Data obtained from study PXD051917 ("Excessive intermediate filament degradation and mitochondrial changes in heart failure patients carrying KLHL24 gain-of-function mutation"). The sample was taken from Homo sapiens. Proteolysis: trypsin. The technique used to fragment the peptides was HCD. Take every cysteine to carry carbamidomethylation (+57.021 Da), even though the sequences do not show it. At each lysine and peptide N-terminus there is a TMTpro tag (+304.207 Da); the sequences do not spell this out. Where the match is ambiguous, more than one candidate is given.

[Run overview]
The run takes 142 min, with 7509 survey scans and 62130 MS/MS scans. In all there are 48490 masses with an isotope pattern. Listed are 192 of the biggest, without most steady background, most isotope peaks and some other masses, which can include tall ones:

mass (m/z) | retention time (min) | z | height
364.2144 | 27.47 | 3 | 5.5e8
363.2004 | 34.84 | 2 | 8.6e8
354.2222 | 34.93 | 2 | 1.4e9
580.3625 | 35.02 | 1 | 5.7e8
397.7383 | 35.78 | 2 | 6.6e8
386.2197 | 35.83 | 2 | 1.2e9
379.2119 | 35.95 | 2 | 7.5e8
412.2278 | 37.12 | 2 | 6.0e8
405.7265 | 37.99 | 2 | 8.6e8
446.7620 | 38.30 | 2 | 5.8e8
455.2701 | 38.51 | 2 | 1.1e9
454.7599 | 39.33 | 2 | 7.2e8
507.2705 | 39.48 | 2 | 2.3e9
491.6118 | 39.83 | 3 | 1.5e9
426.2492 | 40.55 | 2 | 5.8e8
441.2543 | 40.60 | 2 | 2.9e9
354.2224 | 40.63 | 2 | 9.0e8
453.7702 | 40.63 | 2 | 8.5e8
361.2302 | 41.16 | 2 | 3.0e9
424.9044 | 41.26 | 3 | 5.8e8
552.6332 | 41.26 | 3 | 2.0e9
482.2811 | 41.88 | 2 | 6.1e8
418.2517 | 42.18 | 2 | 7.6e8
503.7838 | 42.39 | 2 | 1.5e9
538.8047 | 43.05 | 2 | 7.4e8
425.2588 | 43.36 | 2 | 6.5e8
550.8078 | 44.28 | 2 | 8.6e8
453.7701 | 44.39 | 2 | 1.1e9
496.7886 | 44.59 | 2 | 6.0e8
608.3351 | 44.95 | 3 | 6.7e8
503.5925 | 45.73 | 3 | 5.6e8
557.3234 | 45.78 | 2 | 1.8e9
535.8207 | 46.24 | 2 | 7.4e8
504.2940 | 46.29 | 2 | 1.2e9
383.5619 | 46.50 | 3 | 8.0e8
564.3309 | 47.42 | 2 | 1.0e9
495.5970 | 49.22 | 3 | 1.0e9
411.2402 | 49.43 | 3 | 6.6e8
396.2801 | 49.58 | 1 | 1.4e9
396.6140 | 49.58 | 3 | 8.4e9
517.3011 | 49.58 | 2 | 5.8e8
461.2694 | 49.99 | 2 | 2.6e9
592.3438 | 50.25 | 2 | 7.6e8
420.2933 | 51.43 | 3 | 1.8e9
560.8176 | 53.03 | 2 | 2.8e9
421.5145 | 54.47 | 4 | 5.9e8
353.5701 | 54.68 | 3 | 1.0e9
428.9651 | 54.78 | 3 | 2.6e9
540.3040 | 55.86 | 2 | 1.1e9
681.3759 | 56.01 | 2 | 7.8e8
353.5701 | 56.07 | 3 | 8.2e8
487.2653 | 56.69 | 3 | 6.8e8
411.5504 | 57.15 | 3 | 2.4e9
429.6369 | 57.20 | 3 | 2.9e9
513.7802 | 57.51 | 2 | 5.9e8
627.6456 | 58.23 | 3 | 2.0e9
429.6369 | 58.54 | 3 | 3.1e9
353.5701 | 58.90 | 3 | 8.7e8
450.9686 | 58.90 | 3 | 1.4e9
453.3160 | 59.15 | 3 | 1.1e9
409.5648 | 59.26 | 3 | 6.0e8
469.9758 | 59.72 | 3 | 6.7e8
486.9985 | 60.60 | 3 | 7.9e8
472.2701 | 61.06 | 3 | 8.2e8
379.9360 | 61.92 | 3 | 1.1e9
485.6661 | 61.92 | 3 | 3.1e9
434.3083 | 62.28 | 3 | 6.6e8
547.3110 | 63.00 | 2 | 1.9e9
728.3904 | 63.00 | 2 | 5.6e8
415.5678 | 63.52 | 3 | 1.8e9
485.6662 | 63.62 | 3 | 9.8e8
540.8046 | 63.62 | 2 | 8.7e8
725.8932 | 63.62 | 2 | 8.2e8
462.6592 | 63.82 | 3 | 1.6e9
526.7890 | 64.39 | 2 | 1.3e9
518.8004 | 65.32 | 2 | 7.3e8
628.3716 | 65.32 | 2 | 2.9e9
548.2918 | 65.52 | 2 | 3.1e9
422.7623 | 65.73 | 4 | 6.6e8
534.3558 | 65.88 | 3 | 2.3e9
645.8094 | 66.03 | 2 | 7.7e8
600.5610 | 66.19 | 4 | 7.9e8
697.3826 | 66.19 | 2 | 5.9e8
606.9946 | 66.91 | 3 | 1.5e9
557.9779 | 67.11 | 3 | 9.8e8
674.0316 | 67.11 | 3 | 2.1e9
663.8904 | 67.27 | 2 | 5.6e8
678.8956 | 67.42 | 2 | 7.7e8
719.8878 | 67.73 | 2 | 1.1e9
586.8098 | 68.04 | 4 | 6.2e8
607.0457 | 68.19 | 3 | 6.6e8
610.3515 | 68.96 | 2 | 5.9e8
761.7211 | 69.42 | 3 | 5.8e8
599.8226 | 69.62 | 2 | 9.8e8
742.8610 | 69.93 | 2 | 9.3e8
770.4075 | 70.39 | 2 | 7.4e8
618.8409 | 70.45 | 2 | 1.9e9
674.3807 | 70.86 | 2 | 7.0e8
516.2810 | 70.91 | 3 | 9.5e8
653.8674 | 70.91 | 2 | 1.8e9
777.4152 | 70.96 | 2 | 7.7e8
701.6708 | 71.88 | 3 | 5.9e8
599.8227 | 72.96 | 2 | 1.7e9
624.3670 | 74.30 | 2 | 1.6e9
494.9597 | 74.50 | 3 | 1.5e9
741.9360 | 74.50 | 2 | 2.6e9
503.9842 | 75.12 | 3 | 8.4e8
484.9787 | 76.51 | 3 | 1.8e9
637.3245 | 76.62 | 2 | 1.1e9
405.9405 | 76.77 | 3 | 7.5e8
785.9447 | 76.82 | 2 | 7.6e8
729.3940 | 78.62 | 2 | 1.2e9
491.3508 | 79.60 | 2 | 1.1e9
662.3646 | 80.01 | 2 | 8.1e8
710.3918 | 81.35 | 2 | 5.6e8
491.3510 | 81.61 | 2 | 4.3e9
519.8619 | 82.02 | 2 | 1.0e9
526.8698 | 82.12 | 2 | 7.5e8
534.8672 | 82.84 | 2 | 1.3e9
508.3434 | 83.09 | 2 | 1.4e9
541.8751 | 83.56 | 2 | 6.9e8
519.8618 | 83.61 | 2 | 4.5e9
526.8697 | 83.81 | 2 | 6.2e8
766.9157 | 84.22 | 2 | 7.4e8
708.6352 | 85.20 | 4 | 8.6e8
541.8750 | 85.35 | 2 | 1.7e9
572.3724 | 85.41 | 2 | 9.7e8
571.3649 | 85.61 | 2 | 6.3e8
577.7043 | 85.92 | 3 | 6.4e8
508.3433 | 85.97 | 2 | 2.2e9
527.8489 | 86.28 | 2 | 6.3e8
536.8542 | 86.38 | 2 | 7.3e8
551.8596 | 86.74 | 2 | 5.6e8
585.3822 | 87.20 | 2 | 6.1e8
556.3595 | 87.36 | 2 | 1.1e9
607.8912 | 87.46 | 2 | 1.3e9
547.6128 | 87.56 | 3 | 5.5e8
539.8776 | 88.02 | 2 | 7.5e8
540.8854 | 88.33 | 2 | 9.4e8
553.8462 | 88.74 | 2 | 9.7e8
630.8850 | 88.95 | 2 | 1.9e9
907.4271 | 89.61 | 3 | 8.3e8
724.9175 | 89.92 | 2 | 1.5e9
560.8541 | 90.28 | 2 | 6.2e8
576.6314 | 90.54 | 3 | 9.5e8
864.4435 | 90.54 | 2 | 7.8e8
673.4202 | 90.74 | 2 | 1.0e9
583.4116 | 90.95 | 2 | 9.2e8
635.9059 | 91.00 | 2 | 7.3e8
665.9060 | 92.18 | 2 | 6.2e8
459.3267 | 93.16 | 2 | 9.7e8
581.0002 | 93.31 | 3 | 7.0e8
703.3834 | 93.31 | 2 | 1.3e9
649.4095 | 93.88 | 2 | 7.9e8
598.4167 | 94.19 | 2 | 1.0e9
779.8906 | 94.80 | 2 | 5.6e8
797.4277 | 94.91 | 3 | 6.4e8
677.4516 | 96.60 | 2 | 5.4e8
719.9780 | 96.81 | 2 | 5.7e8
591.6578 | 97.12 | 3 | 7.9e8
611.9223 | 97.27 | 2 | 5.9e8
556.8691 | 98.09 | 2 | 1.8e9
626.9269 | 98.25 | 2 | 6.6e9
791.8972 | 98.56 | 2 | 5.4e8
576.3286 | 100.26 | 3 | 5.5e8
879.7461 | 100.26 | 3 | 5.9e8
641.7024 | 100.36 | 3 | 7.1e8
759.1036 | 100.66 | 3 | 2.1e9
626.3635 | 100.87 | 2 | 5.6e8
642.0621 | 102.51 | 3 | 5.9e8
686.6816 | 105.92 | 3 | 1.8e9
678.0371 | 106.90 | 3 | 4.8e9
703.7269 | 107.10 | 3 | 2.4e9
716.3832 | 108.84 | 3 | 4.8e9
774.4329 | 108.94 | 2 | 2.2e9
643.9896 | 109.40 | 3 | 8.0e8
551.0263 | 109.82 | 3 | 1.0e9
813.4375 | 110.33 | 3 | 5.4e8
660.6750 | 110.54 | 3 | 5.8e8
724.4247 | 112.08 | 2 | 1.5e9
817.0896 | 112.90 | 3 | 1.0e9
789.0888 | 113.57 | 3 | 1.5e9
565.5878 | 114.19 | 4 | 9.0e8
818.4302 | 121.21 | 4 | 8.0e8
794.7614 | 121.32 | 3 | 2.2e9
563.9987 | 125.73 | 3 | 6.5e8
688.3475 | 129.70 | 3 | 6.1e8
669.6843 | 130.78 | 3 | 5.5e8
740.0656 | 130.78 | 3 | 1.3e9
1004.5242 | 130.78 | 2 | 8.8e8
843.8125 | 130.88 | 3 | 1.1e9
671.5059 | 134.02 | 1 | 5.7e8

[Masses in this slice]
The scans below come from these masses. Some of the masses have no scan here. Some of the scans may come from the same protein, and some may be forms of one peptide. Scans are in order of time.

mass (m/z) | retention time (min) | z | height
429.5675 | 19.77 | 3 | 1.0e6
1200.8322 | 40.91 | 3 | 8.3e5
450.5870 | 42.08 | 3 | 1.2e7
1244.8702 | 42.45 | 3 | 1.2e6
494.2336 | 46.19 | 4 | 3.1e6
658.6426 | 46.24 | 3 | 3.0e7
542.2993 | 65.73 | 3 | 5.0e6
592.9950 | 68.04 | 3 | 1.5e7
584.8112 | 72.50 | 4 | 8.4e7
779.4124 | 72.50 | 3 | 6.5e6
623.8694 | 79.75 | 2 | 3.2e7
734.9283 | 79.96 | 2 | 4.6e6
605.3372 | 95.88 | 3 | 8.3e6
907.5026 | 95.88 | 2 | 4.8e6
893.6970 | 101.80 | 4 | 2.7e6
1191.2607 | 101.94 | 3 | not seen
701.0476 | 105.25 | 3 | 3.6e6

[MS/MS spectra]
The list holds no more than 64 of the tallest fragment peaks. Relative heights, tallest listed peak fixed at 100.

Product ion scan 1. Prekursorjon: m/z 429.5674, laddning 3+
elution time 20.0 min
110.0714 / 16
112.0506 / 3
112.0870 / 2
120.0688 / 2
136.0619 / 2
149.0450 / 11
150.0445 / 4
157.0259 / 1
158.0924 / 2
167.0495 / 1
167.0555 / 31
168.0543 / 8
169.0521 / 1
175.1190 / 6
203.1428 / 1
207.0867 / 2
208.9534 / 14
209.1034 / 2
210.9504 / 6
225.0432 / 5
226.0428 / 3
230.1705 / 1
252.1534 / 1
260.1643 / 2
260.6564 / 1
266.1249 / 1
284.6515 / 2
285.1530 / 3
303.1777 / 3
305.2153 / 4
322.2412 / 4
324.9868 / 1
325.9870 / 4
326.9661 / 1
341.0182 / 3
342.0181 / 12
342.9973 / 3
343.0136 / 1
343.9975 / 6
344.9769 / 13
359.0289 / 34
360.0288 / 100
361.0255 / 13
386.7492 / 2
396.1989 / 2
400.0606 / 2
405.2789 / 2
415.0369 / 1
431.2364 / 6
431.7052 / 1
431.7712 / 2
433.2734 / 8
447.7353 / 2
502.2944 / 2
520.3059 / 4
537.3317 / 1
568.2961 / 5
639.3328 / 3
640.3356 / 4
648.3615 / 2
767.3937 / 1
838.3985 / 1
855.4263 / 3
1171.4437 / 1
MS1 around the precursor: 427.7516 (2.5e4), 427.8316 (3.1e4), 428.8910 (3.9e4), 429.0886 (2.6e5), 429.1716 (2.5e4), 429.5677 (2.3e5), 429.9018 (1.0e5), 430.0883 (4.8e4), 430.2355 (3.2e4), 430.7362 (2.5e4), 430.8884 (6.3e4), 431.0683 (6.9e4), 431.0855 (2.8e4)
Labelled peaks: 175.12 -> y1; 303.18 -> y2; 431.24 -> y3; 568.30 -> y4; 284.65 -> y4++; 639.33 -> y5; 767.39 -> y6; 433.27 -> b1; 520.31 -> b2; 648.36 -> b3; 158.09 -> y1-NH3; 502.29 -> b2-H2O; 405.28 -> a1; 110.07 -> imm. H; 112.09 -> imm. R-NH3; 305.22 -> whole tag
Top candidate: QSQAHQQR (99%)
From: Laminin subunit alpha-2 (LAMA2, P24043)

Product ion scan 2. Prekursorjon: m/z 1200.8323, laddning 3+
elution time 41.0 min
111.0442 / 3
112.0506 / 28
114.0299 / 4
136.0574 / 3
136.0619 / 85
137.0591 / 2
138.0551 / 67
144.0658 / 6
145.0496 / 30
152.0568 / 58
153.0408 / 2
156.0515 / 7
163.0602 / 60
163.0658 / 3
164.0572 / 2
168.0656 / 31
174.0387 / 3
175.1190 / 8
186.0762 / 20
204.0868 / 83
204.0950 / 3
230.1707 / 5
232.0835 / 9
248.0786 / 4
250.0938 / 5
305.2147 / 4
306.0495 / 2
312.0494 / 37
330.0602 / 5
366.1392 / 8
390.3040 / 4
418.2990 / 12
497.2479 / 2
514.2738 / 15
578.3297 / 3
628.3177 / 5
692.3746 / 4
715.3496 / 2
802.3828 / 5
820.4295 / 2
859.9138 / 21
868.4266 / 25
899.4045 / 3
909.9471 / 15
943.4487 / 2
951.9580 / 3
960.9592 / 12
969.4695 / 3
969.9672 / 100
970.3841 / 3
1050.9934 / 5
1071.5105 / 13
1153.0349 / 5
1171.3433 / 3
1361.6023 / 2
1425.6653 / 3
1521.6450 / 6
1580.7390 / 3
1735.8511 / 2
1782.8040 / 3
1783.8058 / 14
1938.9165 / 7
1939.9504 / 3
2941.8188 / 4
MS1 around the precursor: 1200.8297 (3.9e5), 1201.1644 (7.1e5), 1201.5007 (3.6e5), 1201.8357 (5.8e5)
Labelled peaks: 175.12 -> y1; 514.27 -> y4; 628.32 -> y5; 715.35 -> y6; 802.38 -> y7; 418.30 -> b1; 578.33 -> b2; 692.37 -> b3; 820.43 -> b4; 497.25 -> y4-NH3; 899.40 -> y8-NH3; 390.30 -> a1; 138.06 -> HexNAc fragment; 144.07 -> HexNAc fragment; 168.07 -> HexNAc-2H2O; 186.08 -> HexNAc-H2O; 204.09 -> HexNAc; 366.14 -> HexHexNAc; 868.43 -> Y0++; 969.97 -> Y1++; 1071.51 -> Y2++; 1735.85 -> Y0; 1938.92 -> Y1; 305.21 -> whole tag
Top candidate: ICNQN[+1864.6342]SSNPNQR (90%)
From: Laminin subunit alpha-2 (LAMA2, P24043)

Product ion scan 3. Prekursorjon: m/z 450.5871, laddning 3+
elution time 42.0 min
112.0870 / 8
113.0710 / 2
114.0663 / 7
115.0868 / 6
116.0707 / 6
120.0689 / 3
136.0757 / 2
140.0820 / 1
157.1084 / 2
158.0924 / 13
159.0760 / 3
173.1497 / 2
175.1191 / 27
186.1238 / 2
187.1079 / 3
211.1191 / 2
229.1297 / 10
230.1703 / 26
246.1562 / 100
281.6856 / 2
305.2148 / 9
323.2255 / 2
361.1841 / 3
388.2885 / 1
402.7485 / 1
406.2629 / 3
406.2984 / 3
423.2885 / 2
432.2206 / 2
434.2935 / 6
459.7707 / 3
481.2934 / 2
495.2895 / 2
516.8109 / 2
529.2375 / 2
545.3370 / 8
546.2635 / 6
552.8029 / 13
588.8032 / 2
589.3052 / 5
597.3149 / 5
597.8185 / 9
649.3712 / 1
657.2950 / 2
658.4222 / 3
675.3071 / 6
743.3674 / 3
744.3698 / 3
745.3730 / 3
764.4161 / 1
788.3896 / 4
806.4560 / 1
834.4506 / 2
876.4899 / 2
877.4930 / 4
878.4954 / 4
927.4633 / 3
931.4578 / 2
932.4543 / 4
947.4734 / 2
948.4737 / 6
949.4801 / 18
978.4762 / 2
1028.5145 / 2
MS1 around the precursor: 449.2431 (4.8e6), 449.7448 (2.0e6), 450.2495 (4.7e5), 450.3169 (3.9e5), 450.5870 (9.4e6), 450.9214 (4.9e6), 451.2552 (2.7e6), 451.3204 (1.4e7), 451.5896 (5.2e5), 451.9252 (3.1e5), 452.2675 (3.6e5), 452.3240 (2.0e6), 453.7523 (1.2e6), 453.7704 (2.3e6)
Labelled peaks: 175.12 -> y1; 246.16 -> y2; 361.18 -> y3; 432.22 -> y4; 546.26 -> y5; 675.31 -> y6; 788.39 -> y7; 406.26 -> b1; 281.69 -> b2++; 402.75 -> b4++; 459.77 -> b5++; 495.29 -> b6++; 552.80 -> b7++; 157.11 -> y1-H2O; 158.09 -> y1-NH3; 229.13 -> y2-NH3; 529.24 -> y5-NH3; 657.30 -> y6-H2O; 927.46 -> y8-NH3; 545.34 -> b2-NH3; 658.42 -> b3-NH3; 112.09 -> imm. R-NH3; 305.21 -> whole tag
Top candidate: TRIENADAR (99%)
From: Laminin subunit alpha-2 (LAMA2, P24043)

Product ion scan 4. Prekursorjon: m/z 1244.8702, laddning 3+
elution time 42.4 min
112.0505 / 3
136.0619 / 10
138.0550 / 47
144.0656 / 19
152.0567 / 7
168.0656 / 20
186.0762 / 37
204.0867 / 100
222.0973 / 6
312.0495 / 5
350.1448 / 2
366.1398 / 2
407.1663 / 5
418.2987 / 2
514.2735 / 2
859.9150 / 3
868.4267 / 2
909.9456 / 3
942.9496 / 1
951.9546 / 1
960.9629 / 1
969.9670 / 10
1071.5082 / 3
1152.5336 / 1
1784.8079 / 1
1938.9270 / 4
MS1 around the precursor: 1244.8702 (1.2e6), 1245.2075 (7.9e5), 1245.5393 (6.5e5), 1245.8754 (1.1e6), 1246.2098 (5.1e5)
Labelled peaks: -
Top candidate: no confident match

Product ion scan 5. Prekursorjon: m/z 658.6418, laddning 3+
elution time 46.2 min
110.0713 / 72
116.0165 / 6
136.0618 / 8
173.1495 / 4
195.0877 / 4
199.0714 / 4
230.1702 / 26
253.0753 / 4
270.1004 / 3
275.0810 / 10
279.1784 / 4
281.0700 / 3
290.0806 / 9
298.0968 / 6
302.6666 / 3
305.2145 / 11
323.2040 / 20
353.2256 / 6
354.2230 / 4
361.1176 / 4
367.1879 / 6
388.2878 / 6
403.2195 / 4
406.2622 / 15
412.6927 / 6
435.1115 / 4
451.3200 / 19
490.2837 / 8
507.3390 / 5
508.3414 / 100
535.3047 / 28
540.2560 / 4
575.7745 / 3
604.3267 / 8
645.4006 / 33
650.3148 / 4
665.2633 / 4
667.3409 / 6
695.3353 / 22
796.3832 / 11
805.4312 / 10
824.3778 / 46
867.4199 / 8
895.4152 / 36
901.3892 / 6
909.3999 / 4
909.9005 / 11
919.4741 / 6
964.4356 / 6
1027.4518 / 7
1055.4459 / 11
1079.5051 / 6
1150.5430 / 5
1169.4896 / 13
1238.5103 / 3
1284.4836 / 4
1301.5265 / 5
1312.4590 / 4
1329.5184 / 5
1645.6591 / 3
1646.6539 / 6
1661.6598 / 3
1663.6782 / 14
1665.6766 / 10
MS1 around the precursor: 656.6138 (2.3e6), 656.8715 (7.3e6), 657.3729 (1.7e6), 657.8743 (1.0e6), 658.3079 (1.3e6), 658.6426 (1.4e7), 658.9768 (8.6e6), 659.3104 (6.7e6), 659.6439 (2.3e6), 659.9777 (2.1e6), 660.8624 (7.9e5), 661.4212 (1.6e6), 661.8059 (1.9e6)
Labelled peaks: 451.32 -> y1; 508.34 -> y2; 645.40 -> y3; 323.20 -> y3++; 805.43 -> y4; 403.22 -> y4++; 919.47 -> y5; 1079.51 -> y6; 540.26 -> y6++; 1150.54 -> y7; 575.77 -> y7++; 406.26 -> b1; 535.30 -> b2; 695.34 -> b3; 824.38 -> b4; 895.42 -> b5; 1055.45 -> b6; 1169.49 -> b7; 1329.52 -> b8; 667.34 -> a3; 796.38 -> a4; 867.42 -> a5; 1027.45 -> a6; 1301.53 -> a8; 195.09 -> internal HG; 270.10 -> internal CH-CO; 275.08 -> internal CN; 290.08 -> internal EC; 298.10 -> internal CH; 361.12 -> internal CEA; 435.11 -> internal CNC; 110.07 -> imm. H; 305.21 -> whole tag
Top candidate: TECEACNCHGK (99%)
From: Laminin subunit alpha-2 (LAMA2, P24043)

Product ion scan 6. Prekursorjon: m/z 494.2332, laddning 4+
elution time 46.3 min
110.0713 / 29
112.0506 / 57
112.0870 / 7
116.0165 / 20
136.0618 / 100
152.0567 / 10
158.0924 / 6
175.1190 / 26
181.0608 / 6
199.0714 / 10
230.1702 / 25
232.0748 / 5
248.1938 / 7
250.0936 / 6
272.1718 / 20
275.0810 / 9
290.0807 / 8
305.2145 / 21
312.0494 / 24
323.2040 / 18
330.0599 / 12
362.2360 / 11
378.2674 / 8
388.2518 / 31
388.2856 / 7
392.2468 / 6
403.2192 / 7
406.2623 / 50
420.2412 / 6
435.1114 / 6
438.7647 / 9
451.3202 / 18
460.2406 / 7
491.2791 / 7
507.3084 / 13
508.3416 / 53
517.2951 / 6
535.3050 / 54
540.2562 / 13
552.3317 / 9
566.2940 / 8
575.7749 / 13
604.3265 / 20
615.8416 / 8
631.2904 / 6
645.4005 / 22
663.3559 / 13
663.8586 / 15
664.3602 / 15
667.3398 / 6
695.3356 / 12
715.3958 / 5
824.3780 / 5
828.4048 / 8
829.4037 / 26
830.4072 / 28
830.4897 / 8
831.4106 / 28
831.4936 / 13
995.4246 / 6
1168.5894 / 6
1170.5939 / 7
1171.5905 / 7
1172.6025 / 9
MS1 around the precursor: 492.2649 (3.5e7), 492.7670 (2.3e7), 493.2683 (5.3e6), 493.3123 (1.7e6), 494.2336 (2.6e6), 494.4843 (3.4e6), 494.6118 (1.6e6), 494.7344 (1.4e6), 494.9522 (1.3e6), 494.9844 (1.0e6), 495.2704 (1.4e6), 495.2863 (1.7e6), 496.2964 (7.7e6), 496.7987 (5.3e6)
The same neutral mass as scan 5, at another charge and at about the same time. Shared peaks include scan 5's b4, y1, y2, y3, y3++, y4++, y6++ and y7++.
Labelled peaks: 451.32 -> y1; 508.34 -> y2; 645.40 -> y3; 323.20 -> y3++; 403.22 -> y4++; 460.24 -> y5++; 540.26 -> y6++; 575.77 -> y7++; 406.26 -> b1; 535.31 -> b2; 695.34 -> b3; 824.38 -> b4; 631.29 -> y8-H2O++; 517.30 -> b2-H2O; 378.27 -> a1; 507.31 -> a2; 667.34 -> a3; 435.11 -> internal CNC; 110.07 -> imm. H; 305.21 -> whole tag
Top candidate: TECEACNCHGK (99%)
From: Laminin subunit alpha-2 (LAMA2, P24043)

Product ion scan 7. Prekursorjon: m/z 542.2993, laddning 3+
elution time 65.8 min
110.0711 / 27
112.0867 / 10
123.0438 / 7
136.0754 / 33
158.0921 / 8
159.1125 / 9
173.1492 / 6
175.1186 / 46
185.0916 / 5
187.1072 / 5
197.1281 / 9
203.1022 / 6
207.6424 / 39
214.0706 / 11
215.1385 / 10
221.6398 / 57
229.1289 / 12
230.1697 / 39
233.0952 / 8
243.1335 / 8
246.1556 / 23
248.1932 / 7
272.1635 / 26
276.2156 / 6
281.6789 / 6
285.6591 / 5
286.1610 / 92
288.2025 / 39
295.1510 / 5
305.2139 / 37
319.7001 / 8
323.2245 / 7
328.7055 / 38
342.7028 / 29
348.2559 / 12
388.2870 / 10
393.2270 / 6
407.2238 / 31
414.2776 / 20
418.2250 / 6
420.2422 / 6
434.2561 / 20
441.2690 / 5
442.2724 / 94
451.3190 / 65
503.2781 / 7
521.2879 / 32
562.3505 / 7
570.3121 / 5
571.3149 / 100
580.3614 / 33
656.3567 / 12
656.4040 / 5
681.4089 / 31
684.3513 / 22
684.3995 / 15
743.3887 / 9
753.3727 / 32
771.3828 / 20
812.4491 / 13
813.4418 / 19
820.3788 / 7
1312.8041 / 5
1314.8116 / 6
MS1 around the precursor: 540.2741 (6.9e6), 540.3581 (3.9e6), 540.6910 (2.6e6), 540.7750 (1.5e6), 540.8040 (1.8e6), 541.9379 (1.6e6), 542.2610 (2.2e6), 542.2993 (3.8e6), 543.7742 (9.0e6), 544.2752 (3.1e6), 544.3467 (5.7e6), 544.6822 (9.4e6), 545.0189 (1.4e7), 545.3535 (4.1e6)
Labelled peaks: 451.32 -> y1; 580.36 -> y2; 681.41 -> y3; 812.45 -> y4; 442.27 -> b1; 221.64 -> b1++; 571.31 -> b2; 286.16 -> b2++; 684.40 -> b3; 342.70 -> b3++; 813.44 -> b4; 407.22 -> b4++; 562.35 -> y2-H2O; 281.68 -> y2-H2O++; 414.28 -> a1; 656.40 -> a3; 215.14 -> internal EI-CO; 233.10 -> internal MT; 243.13 -> internal EI; 110.07 -> imm. H; 305.21 -> whole tag
Top candidate: HEIEMTEK (99%)
From: Laminin subunit alpha-2 (LAMA2, P24043)

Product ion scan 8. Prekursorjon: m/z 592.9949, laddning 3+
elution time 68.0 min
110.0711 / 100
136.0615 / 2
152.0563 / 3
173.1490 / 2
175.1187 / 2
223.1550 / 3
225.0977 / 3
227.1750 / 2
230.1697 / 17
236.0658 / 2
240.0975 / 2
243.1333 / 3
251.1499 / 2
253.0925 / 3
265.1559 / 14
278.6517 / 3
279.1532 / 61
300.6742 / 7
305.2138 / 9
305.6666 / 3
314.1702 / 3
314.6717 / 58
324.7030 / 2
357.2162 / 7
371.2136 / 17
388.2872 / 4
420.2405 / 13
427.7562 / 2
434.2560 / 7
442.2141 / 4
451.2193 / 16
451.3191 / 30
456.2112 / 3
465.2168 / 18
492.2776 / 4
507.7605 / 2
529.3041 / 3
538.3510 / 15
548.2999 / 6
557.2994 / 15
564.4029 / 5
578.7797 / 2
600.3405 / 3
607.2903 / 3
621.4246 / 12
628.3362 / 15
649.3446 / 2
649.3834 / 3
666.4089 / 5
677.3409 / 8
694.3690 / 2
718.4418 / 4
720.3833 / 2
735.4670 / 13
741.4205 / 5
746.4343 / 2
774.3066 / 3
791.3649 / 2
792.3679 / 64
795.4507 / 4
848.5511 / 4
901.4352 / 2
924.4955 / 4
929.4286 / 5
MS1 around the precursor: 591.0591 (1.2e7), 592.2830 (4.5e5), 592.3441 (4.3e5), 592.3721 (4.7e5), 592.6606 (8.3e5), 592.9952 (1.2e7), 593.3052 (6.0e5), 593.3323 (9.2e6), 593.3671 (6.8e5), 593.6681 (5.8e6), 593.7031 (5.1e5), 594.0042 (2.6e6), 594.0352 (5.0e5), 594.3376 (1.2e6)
Labelled peaks: 451.32 -> y1; 564.40 -> y2; 621.42 -> y3; 735.47 -> y4; 848.55 -> y5; 434.26 -> b1; 548.30 -> b2; 677.34 -> b3; 792.37 -> b4; 929.43 -> b5; 465.22 -> b5++; 578.78 -> b7++; 607.29 -> b8++; 718.44 -> y4-NH3; 456.21 -> b5-H2O++; 649.34 -> a3; 901.44 -> a5; 223.16 -> internal HL-CO; 225.10 -> internal DH-CO; 251.15 -> internal HL; 253.09 -> internal DH; 110.07 -> imm. H; 305.21 -> whole tag
Top candidate: ENEDHLNGLK (99%)
From: Laminin subunit alpha-2 (LAMA2, P24043)

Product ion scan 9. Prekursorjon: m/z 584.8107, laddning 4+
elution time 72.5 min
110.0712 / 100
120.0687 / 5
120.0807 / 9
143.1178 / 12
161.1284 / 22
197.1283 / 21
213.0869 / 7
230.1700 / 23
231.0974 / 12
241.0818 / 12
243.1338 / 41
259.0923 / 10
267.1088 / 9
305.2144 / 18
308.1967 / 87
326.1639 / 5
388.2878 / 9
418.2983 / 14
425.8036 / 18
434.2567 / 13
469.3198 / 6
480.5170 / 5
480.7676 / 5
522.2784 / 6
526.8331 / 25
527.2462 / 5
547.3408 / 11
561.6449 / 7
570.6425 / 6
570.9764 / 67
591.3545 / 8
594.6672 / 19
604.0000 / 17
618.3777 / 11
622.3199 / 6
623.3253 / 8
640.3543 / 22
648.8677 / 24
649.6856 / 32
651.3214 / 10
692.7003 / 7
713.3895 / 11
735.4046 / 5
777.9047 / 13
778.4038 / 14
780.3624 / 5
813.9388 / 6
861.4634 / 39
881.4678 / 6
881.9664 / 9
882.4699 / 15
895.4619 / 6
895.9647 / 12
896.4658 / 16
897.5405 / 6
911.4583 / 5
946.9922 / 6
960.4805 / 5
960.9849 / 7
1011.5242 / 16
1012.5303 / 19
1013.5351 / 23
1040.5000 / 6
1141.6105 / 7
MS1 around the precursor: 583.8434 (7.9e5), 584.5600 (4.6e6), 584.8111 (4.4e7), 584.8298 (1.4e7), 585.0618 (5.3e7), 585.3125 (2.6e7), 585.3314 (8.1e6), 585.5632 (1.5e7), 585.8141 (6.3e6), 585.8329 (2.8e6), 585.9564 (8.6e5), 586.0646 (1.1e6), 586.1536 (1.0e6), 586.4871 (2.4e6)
Labelled peaks: 527.25 -> y4; 911.46 -> y7; 1040.50 -> y8; 418.30 -> b1; 425.80 -> b2++; 469.32 -> b3++; 526.83 -> b4++; 591.35 -> b5++; 648.87 -> b6++; 713.39 -> b7++; 777.90 -> b8++; 570.98 -> b9+++; 604.00 -> b10+++; 649.69 -> b11+++; 692.70 -> b12+++; 243.13 -> y2-H2O; 640.35 -> b6-NH3++; 231.10 -> internal EE-CO; 241.08 -> internal EE-H2O; 259.09 -> internal EE; 267.11 -> internal HE; 522.28 -> internal ERVH; 110.07 -> imm. H; 305.21 -> whole tag; 778.40 -> b8++ M+1
Top candidate: LKSDEDEERVHEEL (99%)
From: Peptidyl-prolyl cis-trans isomerase FKBP10 (FKBP10, Q96AY3)

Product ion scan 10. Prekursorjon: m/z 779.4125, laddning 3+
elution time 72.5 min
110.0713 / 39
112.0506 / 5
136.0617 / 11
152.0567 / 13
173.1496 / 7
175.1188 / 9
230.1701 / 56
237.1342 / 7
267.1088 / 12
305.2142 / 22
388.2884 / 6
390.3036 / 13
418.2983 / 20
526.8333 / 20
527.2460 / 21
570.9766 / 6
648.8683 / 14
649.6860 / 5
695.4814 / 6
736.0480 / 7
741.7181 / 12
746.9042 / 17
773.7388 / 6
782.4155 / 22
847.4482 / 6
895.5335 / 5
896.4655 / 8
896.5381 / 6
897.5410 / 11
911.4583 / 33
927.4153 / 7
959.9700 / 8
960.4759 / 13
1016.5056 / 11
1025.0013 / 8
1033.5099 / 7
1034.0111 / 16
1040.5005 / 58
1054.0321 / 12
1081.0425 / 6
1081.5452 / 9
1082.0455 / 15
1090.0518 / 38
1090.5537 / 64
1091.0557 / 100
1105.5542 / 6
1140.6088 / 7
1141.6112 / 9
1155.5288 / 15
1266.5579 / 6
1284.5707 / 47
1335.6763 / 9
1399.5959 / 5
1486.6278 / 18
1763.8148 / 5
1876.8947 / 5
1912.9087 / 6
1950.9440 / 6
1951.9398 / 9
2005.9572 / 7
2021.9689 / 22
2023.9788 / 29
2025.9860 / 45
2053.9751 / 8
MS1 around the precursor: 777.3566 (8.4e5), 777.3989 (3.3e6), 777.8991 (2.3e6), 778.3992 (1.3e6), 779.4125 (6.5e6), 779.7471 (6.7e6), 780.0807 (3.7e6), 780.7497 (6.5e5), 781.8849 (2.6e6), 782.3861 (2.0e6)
Same neutral mass as scan 9, at another charge and at about the same time. Recurring here: scan 9's b1, b4++, b6++, y4, y7 and y8.
Labelled peaks: 527.25 -> y4; 782.42 -> y6; 911.46 -> y7; 1040.50 -> y8; 1155.53 -> y9; 1284.57 -> y10; 1399.60 -> y11; 1486.63 -> y12; 959.97 -> y13++; 418.30 -> b1; 526.83 -> b4++; 648.87 -> b6++; 1266.56 -> y10-H2O; 847.45 -> b9-NH3++; 390.30 -> a1; 773.74 -> prec-NH3+++; 110.07 -> imm. H; 305.21 -> whole tag; 960.48 -> y13++ M+1
Top candidate: LKSDEDEERVHEEL (99%)
From: Peptidyl-prolyl cis-trans isomerase FKBP10 (FKBP10, Q96AY3)

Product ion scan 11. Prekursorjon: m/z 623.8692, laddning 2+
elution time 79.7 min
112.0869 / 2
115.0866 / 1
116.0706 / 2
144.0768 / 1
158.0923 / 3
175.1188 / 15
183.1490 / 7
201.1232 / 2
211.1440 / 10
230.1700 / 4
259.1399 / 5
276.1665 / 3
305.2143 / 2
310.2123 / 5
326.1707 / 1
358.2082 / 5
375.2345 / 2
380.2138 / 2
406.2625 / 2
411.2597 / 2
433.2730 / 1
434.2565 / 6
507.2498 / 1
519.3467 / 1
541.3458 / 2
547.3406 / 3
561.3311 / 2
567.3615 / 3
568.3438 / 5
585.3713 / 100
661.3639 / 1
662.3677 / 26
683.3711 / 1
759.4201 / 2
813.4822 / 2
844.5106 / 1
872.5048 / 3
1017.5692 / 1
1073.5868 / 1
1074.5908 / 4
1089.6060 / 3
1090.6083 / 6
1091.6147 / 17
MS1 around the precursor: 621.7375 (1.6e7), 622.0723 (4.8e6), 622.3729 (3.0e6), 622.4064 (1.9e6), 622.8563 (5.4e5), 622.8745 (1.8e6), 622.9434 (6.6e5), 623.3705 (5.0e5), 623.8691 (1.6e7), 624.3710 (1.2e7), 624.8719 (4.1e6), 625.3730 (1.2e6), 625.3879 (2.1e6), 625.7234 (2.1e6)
Labelled peaks: 175.12 -> y1; 276.17 -> y2; 375.23 -> y3; 585.37 -> y5; 813.48 -> y7; 434.26 -> b1; 547.34 -> b2; 662.37 -> b3; 759.42 -> b4; 872.50 -> b5; 158.09 -> y1-NH3; 259.14 -> y2-NH3; 358.21 -> y3-NH3; 567.36 -> y5-H2O; 568.34 -> y5-NH3; 683.37 -> y6-NH3; 406.26 -> a1; 519.35 -> a2; 844.51 -> a5; 183.15 -> internal PI-CO; 201.12 -> internal VT; 211.14 -> internal PI; 310.21 -> internal PIV; 326.17 -> internal IDP; 411.26 -> internal PIVT; 112.09 -> imm. R-NH3; 305.21 -> whole tag
Top candidate: EIDPIVTR (55%) or ELDPIVTR (45%)
From: Laminin subunit alpha-2 (LAMA2, P24043) (or a close relative)

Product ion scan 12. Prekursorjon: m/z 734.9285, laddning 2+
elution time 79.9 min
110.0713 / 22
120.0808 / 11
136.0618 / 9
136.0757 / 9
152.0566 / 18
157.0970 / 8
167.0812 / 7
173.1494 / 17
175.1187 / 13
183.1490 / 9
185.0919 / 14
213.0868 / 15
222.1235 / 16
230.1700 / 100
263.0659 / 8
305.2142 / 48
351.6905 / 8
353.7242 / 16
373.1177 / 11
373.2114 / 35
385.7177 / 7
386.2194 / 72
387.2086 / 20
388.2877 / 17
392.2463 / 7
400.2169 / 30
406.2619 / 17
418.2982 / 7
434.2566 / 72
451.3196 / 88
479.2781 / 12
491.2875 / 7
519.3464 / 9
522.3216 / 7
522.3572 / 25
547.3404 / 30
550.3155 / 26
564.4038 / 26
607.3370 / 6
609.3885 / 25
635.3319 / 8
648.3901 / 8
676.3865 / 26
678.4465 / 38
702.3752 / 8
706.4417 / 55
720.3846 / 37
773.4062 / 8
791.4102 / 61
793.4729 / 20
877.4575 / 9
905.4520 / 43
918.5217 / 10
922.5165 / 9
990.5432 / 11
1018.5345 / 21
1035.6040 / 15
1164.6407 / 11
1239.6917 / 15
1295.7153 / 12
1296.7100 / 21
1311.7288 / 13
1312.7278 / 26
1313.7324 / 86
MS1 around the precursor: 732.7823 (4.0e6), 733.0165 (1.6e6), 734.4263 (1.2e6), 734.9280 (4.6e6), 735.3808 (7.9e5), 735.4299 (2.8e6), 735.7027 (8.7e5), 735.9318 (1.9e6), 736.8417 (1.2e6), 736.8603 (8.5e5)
Labelled peaks: 451.32 -> y1; 564.40 -> y2; 678.45 -> y3; 793.47 -> y4; 922.52 -> y5; 1035.60 -> y6; 434.26 -> b1; 547.34 -> b2; 676.39 -> b3; 791.41 -> b4; 905.45 -> b5; 1018.53 -> b6; 773.41 -> b4-H2O; 406.26 -> a1; 519.35 -> a2; 648.39 -> a3; 877.46 -> a5; 990.54 -> a6; 305.21 -> whole tag
Top candidate: ELEDNLK (99%)
From: Laminin subunit alpha-2 (LAMA2, P24043)

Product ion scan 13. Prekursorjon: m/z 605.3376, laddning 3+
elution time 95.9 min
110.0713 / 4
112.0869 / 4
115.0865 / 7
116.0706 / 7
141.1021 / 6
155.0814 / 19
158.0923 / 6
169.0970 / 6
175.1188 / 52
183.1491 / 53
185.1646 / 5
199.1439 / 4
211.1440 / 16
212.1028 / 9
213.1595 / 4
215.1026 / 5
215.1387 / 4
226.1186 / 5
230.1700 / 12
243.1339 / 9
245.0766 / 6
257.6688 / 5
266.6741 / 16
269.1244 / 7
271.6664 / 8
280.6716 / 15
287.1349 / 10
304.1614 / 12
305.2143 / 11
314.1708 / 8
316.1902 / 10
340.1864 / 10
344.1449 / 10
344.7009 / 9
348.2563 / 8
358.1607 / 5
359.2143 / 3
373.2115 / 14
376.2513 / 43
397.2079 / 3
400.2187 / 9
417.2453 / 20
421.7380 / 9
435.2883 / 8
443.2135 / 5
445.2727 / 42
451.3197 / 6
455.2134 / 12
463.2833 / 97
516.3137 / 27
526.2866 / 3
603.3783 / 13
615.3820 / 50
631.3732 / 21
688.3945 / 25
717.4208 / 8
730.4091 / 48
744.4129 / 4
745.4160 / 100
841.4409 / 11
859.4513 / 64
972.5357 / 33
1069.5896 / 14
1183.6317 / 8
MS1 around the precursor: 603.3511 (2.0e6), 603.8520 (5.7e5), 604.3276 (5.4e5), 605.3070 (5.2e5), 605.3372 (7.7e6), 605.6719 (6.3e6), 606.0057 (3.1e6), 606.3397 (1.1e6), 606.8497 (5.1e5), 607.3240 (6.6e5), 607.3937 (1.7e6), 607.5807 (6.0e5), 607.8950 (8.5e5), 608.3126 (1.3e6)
Labelled peaks: 175.12 -> y1; 304.16 -> y2; 417.25 -> y3; 516.31 -> y4; 615.38 -> y5; 730.41 -> y6; 859.45 -> y7; 972.54 -> y8; 1069.59 -> y9; 1183.63 -> y11; 376.25 -> b1; 463.28 -> b2; 631.37 -> b4; 688.39 -> b5; 745.42 -> b6; 158.09 -> y1-NH3; 287.13 -> y2-NH3; 400.22 -> y3-NH3; 841.44 -> y7-H2O; 445.27 -> b2-H2O; 348.26 -> a1; 435.29 -> a2; 603.38 -> a4; 717.42 -> a6; 141.10 -> internal PA-CO; 155.08 -> internal GP; 169.10 -> internal PA; 183.15 -> internal PL-CO; 185.16 -> internal VI-CO; 199.14 -> internal VV; 211.14 -> internal PL; 212.10 -> internal GGP; 213.16 -> internal VI; 215.10 -> internal DV; 215.14 -> internal LE-CO; 226.12 -> internal PAG; 243.13 -> internal LE; 245.08 -> internal ED; 314.17 -> internal DVV; 340.19 -> internal PLE; 344.14 -> internal EDV; 358.16 -> internal LED; 397.21 -> internal GPLE; 443.21 -> internal EDVV; 455.21 -> internal PLED; 112.09 -> imm. R-NH3; 305.21 -> whole tag
Top candidate: ASPAGGPLEDVVIER (99%)
From: Peptidyl-prolyl cis-trans isomerase FKBP10 (FKBP10, Q96AY3)

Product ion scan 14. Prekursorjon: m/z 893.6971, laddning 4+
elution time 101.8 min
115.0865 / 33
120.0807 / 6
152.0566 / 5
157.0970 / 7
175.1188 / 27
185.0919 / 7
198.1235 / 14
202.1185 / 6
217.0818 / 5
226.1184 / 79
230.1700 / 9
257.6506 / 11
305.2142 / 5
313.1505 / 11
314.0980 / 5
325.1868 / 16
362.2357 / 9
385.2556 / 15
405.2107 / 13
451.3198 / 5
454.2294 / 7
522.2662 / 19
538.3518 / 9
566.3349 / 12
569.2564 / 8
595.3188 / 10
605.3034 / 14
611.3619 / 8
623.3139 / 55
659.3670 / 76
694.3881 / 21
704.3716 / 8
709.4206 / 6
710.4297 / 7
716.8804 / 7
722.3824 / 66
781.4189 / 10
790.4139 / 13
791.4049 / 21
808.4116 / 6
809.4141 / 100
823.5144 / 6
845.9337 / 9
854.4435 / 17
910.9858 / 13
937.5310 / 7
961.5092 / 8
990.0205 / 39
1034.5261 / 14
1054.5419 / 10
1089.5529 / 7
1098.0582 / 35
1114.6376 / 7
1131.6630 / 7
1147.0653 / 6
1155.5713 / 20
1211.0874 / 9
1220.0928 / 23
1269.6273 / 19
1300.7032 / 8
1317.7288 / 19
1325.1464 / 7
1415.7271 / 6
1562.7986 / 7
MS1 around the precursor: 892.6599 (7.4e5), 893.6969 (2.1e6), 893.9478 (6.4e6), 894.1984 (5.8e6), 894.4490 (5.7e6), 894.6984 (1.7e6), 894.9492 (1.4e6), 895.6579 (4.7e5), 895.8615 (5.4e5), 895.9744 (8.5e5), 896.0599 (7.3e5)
Labelled peaks: 175.12 -> y1; 385.26 -> y3; 1131.66 -> y10; 566.33 -> y10++; 1317.73 -> y12; 659.37 -> y12++; 716.88 -> y13++; 790.41 -> y14++; 854.44 -> y15++; 910.99 -> y16++; 961.51 -> y17++; 990.02 -> y18++; 1054.54 -> y19++; 1098.06 -> y20++; 1155.57 -> y21++; 1220.09 -> y22++; 1269.63 -> y23++; 362.24 -> b1; 522.27 -> b2; 623.31 -> b3; 722.38 -> b4; 809.41 -> b5; 1034.53 -> b7; 611.36 -> y5-NH3; 710.43 -> y6-NH3; 823.51 -> y7-NH3; 1114.64 -> y10-NH3; 1300.70 -> y12-NH3; 1415.73 -> y13-NH3; 1562.80 -> y14-NH3; 845.93 -> y15-NH3++; 1089.55 -> y20-NH3++; 1147.07 -> y21-NH3++; 1211.09 -> y22-H2O++; 1325.15 -> y24-NH3++; 605.30 -> b3-H2O; 704.37 -> b4-H2O; 791.40 -> b5-H2O; 595.32 -> a3; 694.39 -> a4; 781.42 -> a5; 157.10 -> internal SP-CO; 185.09 -> internal SP; 198.12 -> internal PQ-CO; 217.08 -> internal SE; 226.12 -> internal PQ; 313.15 -> internal SPQ; 325.19 -> internal PQV; 405.21 -> internal GYAL; 454.23 -> internal PQVE; 569.26 -> internal PQVED; 120.08 -> imm. F; 305.21 -> whole tag
Top candidate: GCTVSPQVEDSEGTIQFDGEGYALVSRPIR (99%)
From: Laminin subunit alpha-2 (LAMA2, P24043)

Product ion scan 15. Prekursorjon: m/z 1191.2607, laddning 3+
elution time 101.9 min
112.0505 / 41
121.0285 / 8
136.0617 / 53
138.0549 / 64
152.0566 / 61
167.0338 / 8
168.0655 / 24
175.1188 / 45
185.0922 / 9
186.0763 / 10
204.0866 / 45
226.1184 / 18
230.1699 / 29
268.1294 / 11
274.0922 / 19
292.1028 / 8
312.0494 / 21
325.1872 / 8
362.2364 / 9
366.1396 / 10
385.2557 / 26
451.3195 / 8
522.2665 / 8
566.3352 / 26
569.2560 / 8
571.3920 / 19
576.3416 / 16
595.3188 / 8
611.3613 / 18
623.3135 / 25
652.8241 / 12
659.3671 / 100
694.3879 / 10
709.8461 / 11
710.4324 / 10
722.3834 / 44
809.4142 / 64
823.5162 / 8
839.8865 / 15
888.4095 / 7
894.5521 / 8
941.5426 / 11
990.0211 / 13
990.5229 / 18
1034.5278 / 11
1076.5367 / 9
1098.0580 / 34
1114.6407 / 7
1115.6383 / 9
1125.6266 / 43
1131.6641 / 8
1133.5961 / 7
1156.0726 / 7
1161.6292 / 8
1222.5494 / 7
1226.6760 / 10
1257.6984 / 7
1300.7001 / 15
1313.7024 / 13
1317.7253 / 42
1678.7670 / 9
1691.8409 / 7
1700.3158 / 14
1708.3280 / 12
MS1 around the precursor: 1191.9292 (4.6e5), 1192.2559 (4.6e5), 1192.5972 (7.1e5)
The same neutral mass as scan 14, at another charge and at about the same time. Shared peaks include that scan's y1, y3, y10, y10++, y12, y12++, y18++ and y20++.
Labelled peaks: 175.12 -> y1; 385.26 -> y3; 1131.66 -> y10; 566.34 -> y10++; 1317.73 -> y12; 659.37 -> y12++; 990.02 -> y18++; 1098.06 -> y20++; 362.24 -> b1; 522.27 -> b2; 623.31 -> b3; 722.38 -> b4; 809.41 -> b5; 1034.53 -> b7; 1133.60 -> b8; 611.36 -> y5-NH3; 710.43 -> y6-NH3; 823.52 -> y7-NH3; 894.55 -> y8-NH3; 1114.64 -> y10-NH3; 1300.70 -> y12-NH3; 595.32 -> a3; 694.39 -> a4; 185.09 -> internal SP; 226.12 -> internal PQ; 325.19 -> internal PQV; 569.26 -> internal PQVED; 990.52 -> y18++ M+1; 1115.64 -> y10-NH3 M+1
Top candidate: GCTVSPQVEDSEGTIQFDGEGYALVSRPIR (90%)
From: Laminin subunit alpha-2 (LAMA2, P24043)

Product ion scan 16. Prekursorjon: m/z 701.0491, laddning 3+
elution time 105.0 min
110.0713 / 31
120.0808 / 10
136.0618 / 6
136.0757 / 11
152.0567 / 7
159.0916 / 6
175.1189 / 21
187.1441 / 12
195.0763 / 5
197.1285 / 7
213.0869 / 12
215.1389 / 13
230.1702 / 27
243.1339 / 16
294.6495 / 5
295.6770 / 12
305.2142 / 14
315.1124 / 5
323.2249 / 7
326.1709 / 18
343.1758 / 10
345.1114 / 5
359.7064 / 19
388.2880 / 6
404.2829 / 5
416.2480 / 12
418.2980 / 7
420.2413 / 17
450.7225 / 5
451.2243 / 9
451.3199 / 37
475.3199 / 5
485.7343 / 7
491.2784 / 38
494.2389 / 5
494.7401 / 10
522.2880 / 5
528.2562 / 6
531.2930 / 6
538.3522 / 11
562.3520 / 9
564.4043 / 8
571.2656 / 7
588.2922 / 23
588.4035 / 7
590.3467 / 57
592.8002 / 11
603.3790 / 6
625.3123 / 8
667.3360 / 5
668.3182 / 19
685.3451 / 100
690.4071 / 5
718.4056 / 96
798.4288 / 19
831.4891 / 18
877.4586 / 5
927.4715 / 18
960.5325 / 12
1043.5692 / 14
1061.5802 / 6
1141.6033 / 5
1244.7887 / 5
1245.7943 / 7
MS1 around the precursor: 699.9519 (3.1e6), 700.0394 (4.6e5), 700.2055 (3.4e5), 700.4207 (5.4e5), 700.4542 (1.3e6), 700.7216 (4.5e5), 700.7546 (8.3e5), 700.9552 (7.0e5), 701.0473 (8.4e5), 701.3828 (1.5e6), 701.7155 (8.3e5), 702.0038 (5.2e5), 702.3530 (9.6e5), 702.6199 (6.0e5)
Labelled peaks: 175.12 -> y1; 588.29 -> y5; 294.65 -> y5++; 685.35 -> y6; 343.18 -> y6++; 798.43 -> y7; 927.47 -> y8; 1141.60 -> y10; 420.24 -> b1; 491.28 -> b2; 590.35 -> b3; 718.41 -> b4; 831.49 -> b5; 960.53 -> b6; 1061.58 -> b7; 571.27 -> y5-NH3; 668.32 -> y6-NH3; 1043.57 -> b7-H2O; 562.35 -> a3; 690.41 -> a4; 187.14 -> internal TL-CO; 197.13 -> internal TL-H2O; 215.14 -> internal TL; 243.13 -> internal LE; 315.11 -> internal PGC; 305.21 -> whole tag
Top candidate: DAVQLETLELPPGCVR (99%)
From: Peptidyl-prolyl cis-trans isomerase FKBP10 (FKBP10, Q96AY3)

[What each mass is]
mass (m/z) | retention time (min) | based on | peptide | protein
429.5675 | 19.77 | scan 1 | QSQAHQQR | LAMA2
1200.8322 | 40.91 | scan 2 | ICNQN[+1864.6342]SSNPNQR | LAMA2
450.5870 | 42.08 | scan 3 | TRIENADAR | LAMA2
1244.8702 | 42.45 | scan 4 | unknown | -
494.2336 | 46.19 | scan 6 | TECEACNCHGK | LAMA2
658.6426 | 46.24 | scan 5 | TECEACNCHGK | LAMA2
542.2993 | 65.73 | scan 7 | HEIEMTEK | LAMA2
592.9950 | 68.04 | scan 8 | ENEDHLNGLK | LAMA2
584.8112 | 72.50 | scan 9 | LKSDEDEERVHEEL | FKBP10
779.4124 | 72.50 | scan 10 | LKSDEDEERVHEEL | FKBP10
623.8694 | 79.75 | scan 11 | EIDPIVTR (I or L uncertain) | LAMA2 (or a close relative)
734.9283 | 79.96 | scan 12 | ELEDNLK | LAMA2
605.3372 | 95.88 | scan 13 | ASPAGGPLEDVVIER | FKBP10
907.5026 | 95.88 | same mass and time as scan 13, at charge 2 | ASPAGGPLEDVVIER | FKBP10
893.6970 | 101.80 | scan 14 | GCTVSPQVEDSEGTIQFDGEGYALVSRPIR | LAMA2
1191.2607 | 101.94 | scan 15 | GCTVSPQVEDSEGTIQFDGEGYALVSRPIR | LAMA2
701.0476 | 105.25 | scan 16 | DAVQLETLELPPGCVR | FKBP10

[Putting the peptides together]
- Scans 1, 2, 3, 5, 6, 7, 8, 11, 12, 14 and 15: 9 peptides of Laminin subunit alpha-2 (LAMA2, P24043). These scans cover residues 30-37, 85-96, 265-272, 339-349, 1302-1309, 1990-2008, 2118-2124 and 2327-2356 of its 3122 residues. 1 of the peptides could also come from a close relative.
- Scans 9, 10, 13 and 16: 3 peptides of Peptidyl-prolyl cis-trans isomerase FKBP10 (FKBP10, Q96AY3). These scans cover residues 34-48, 266-281 and 569-582 of its 582 residues.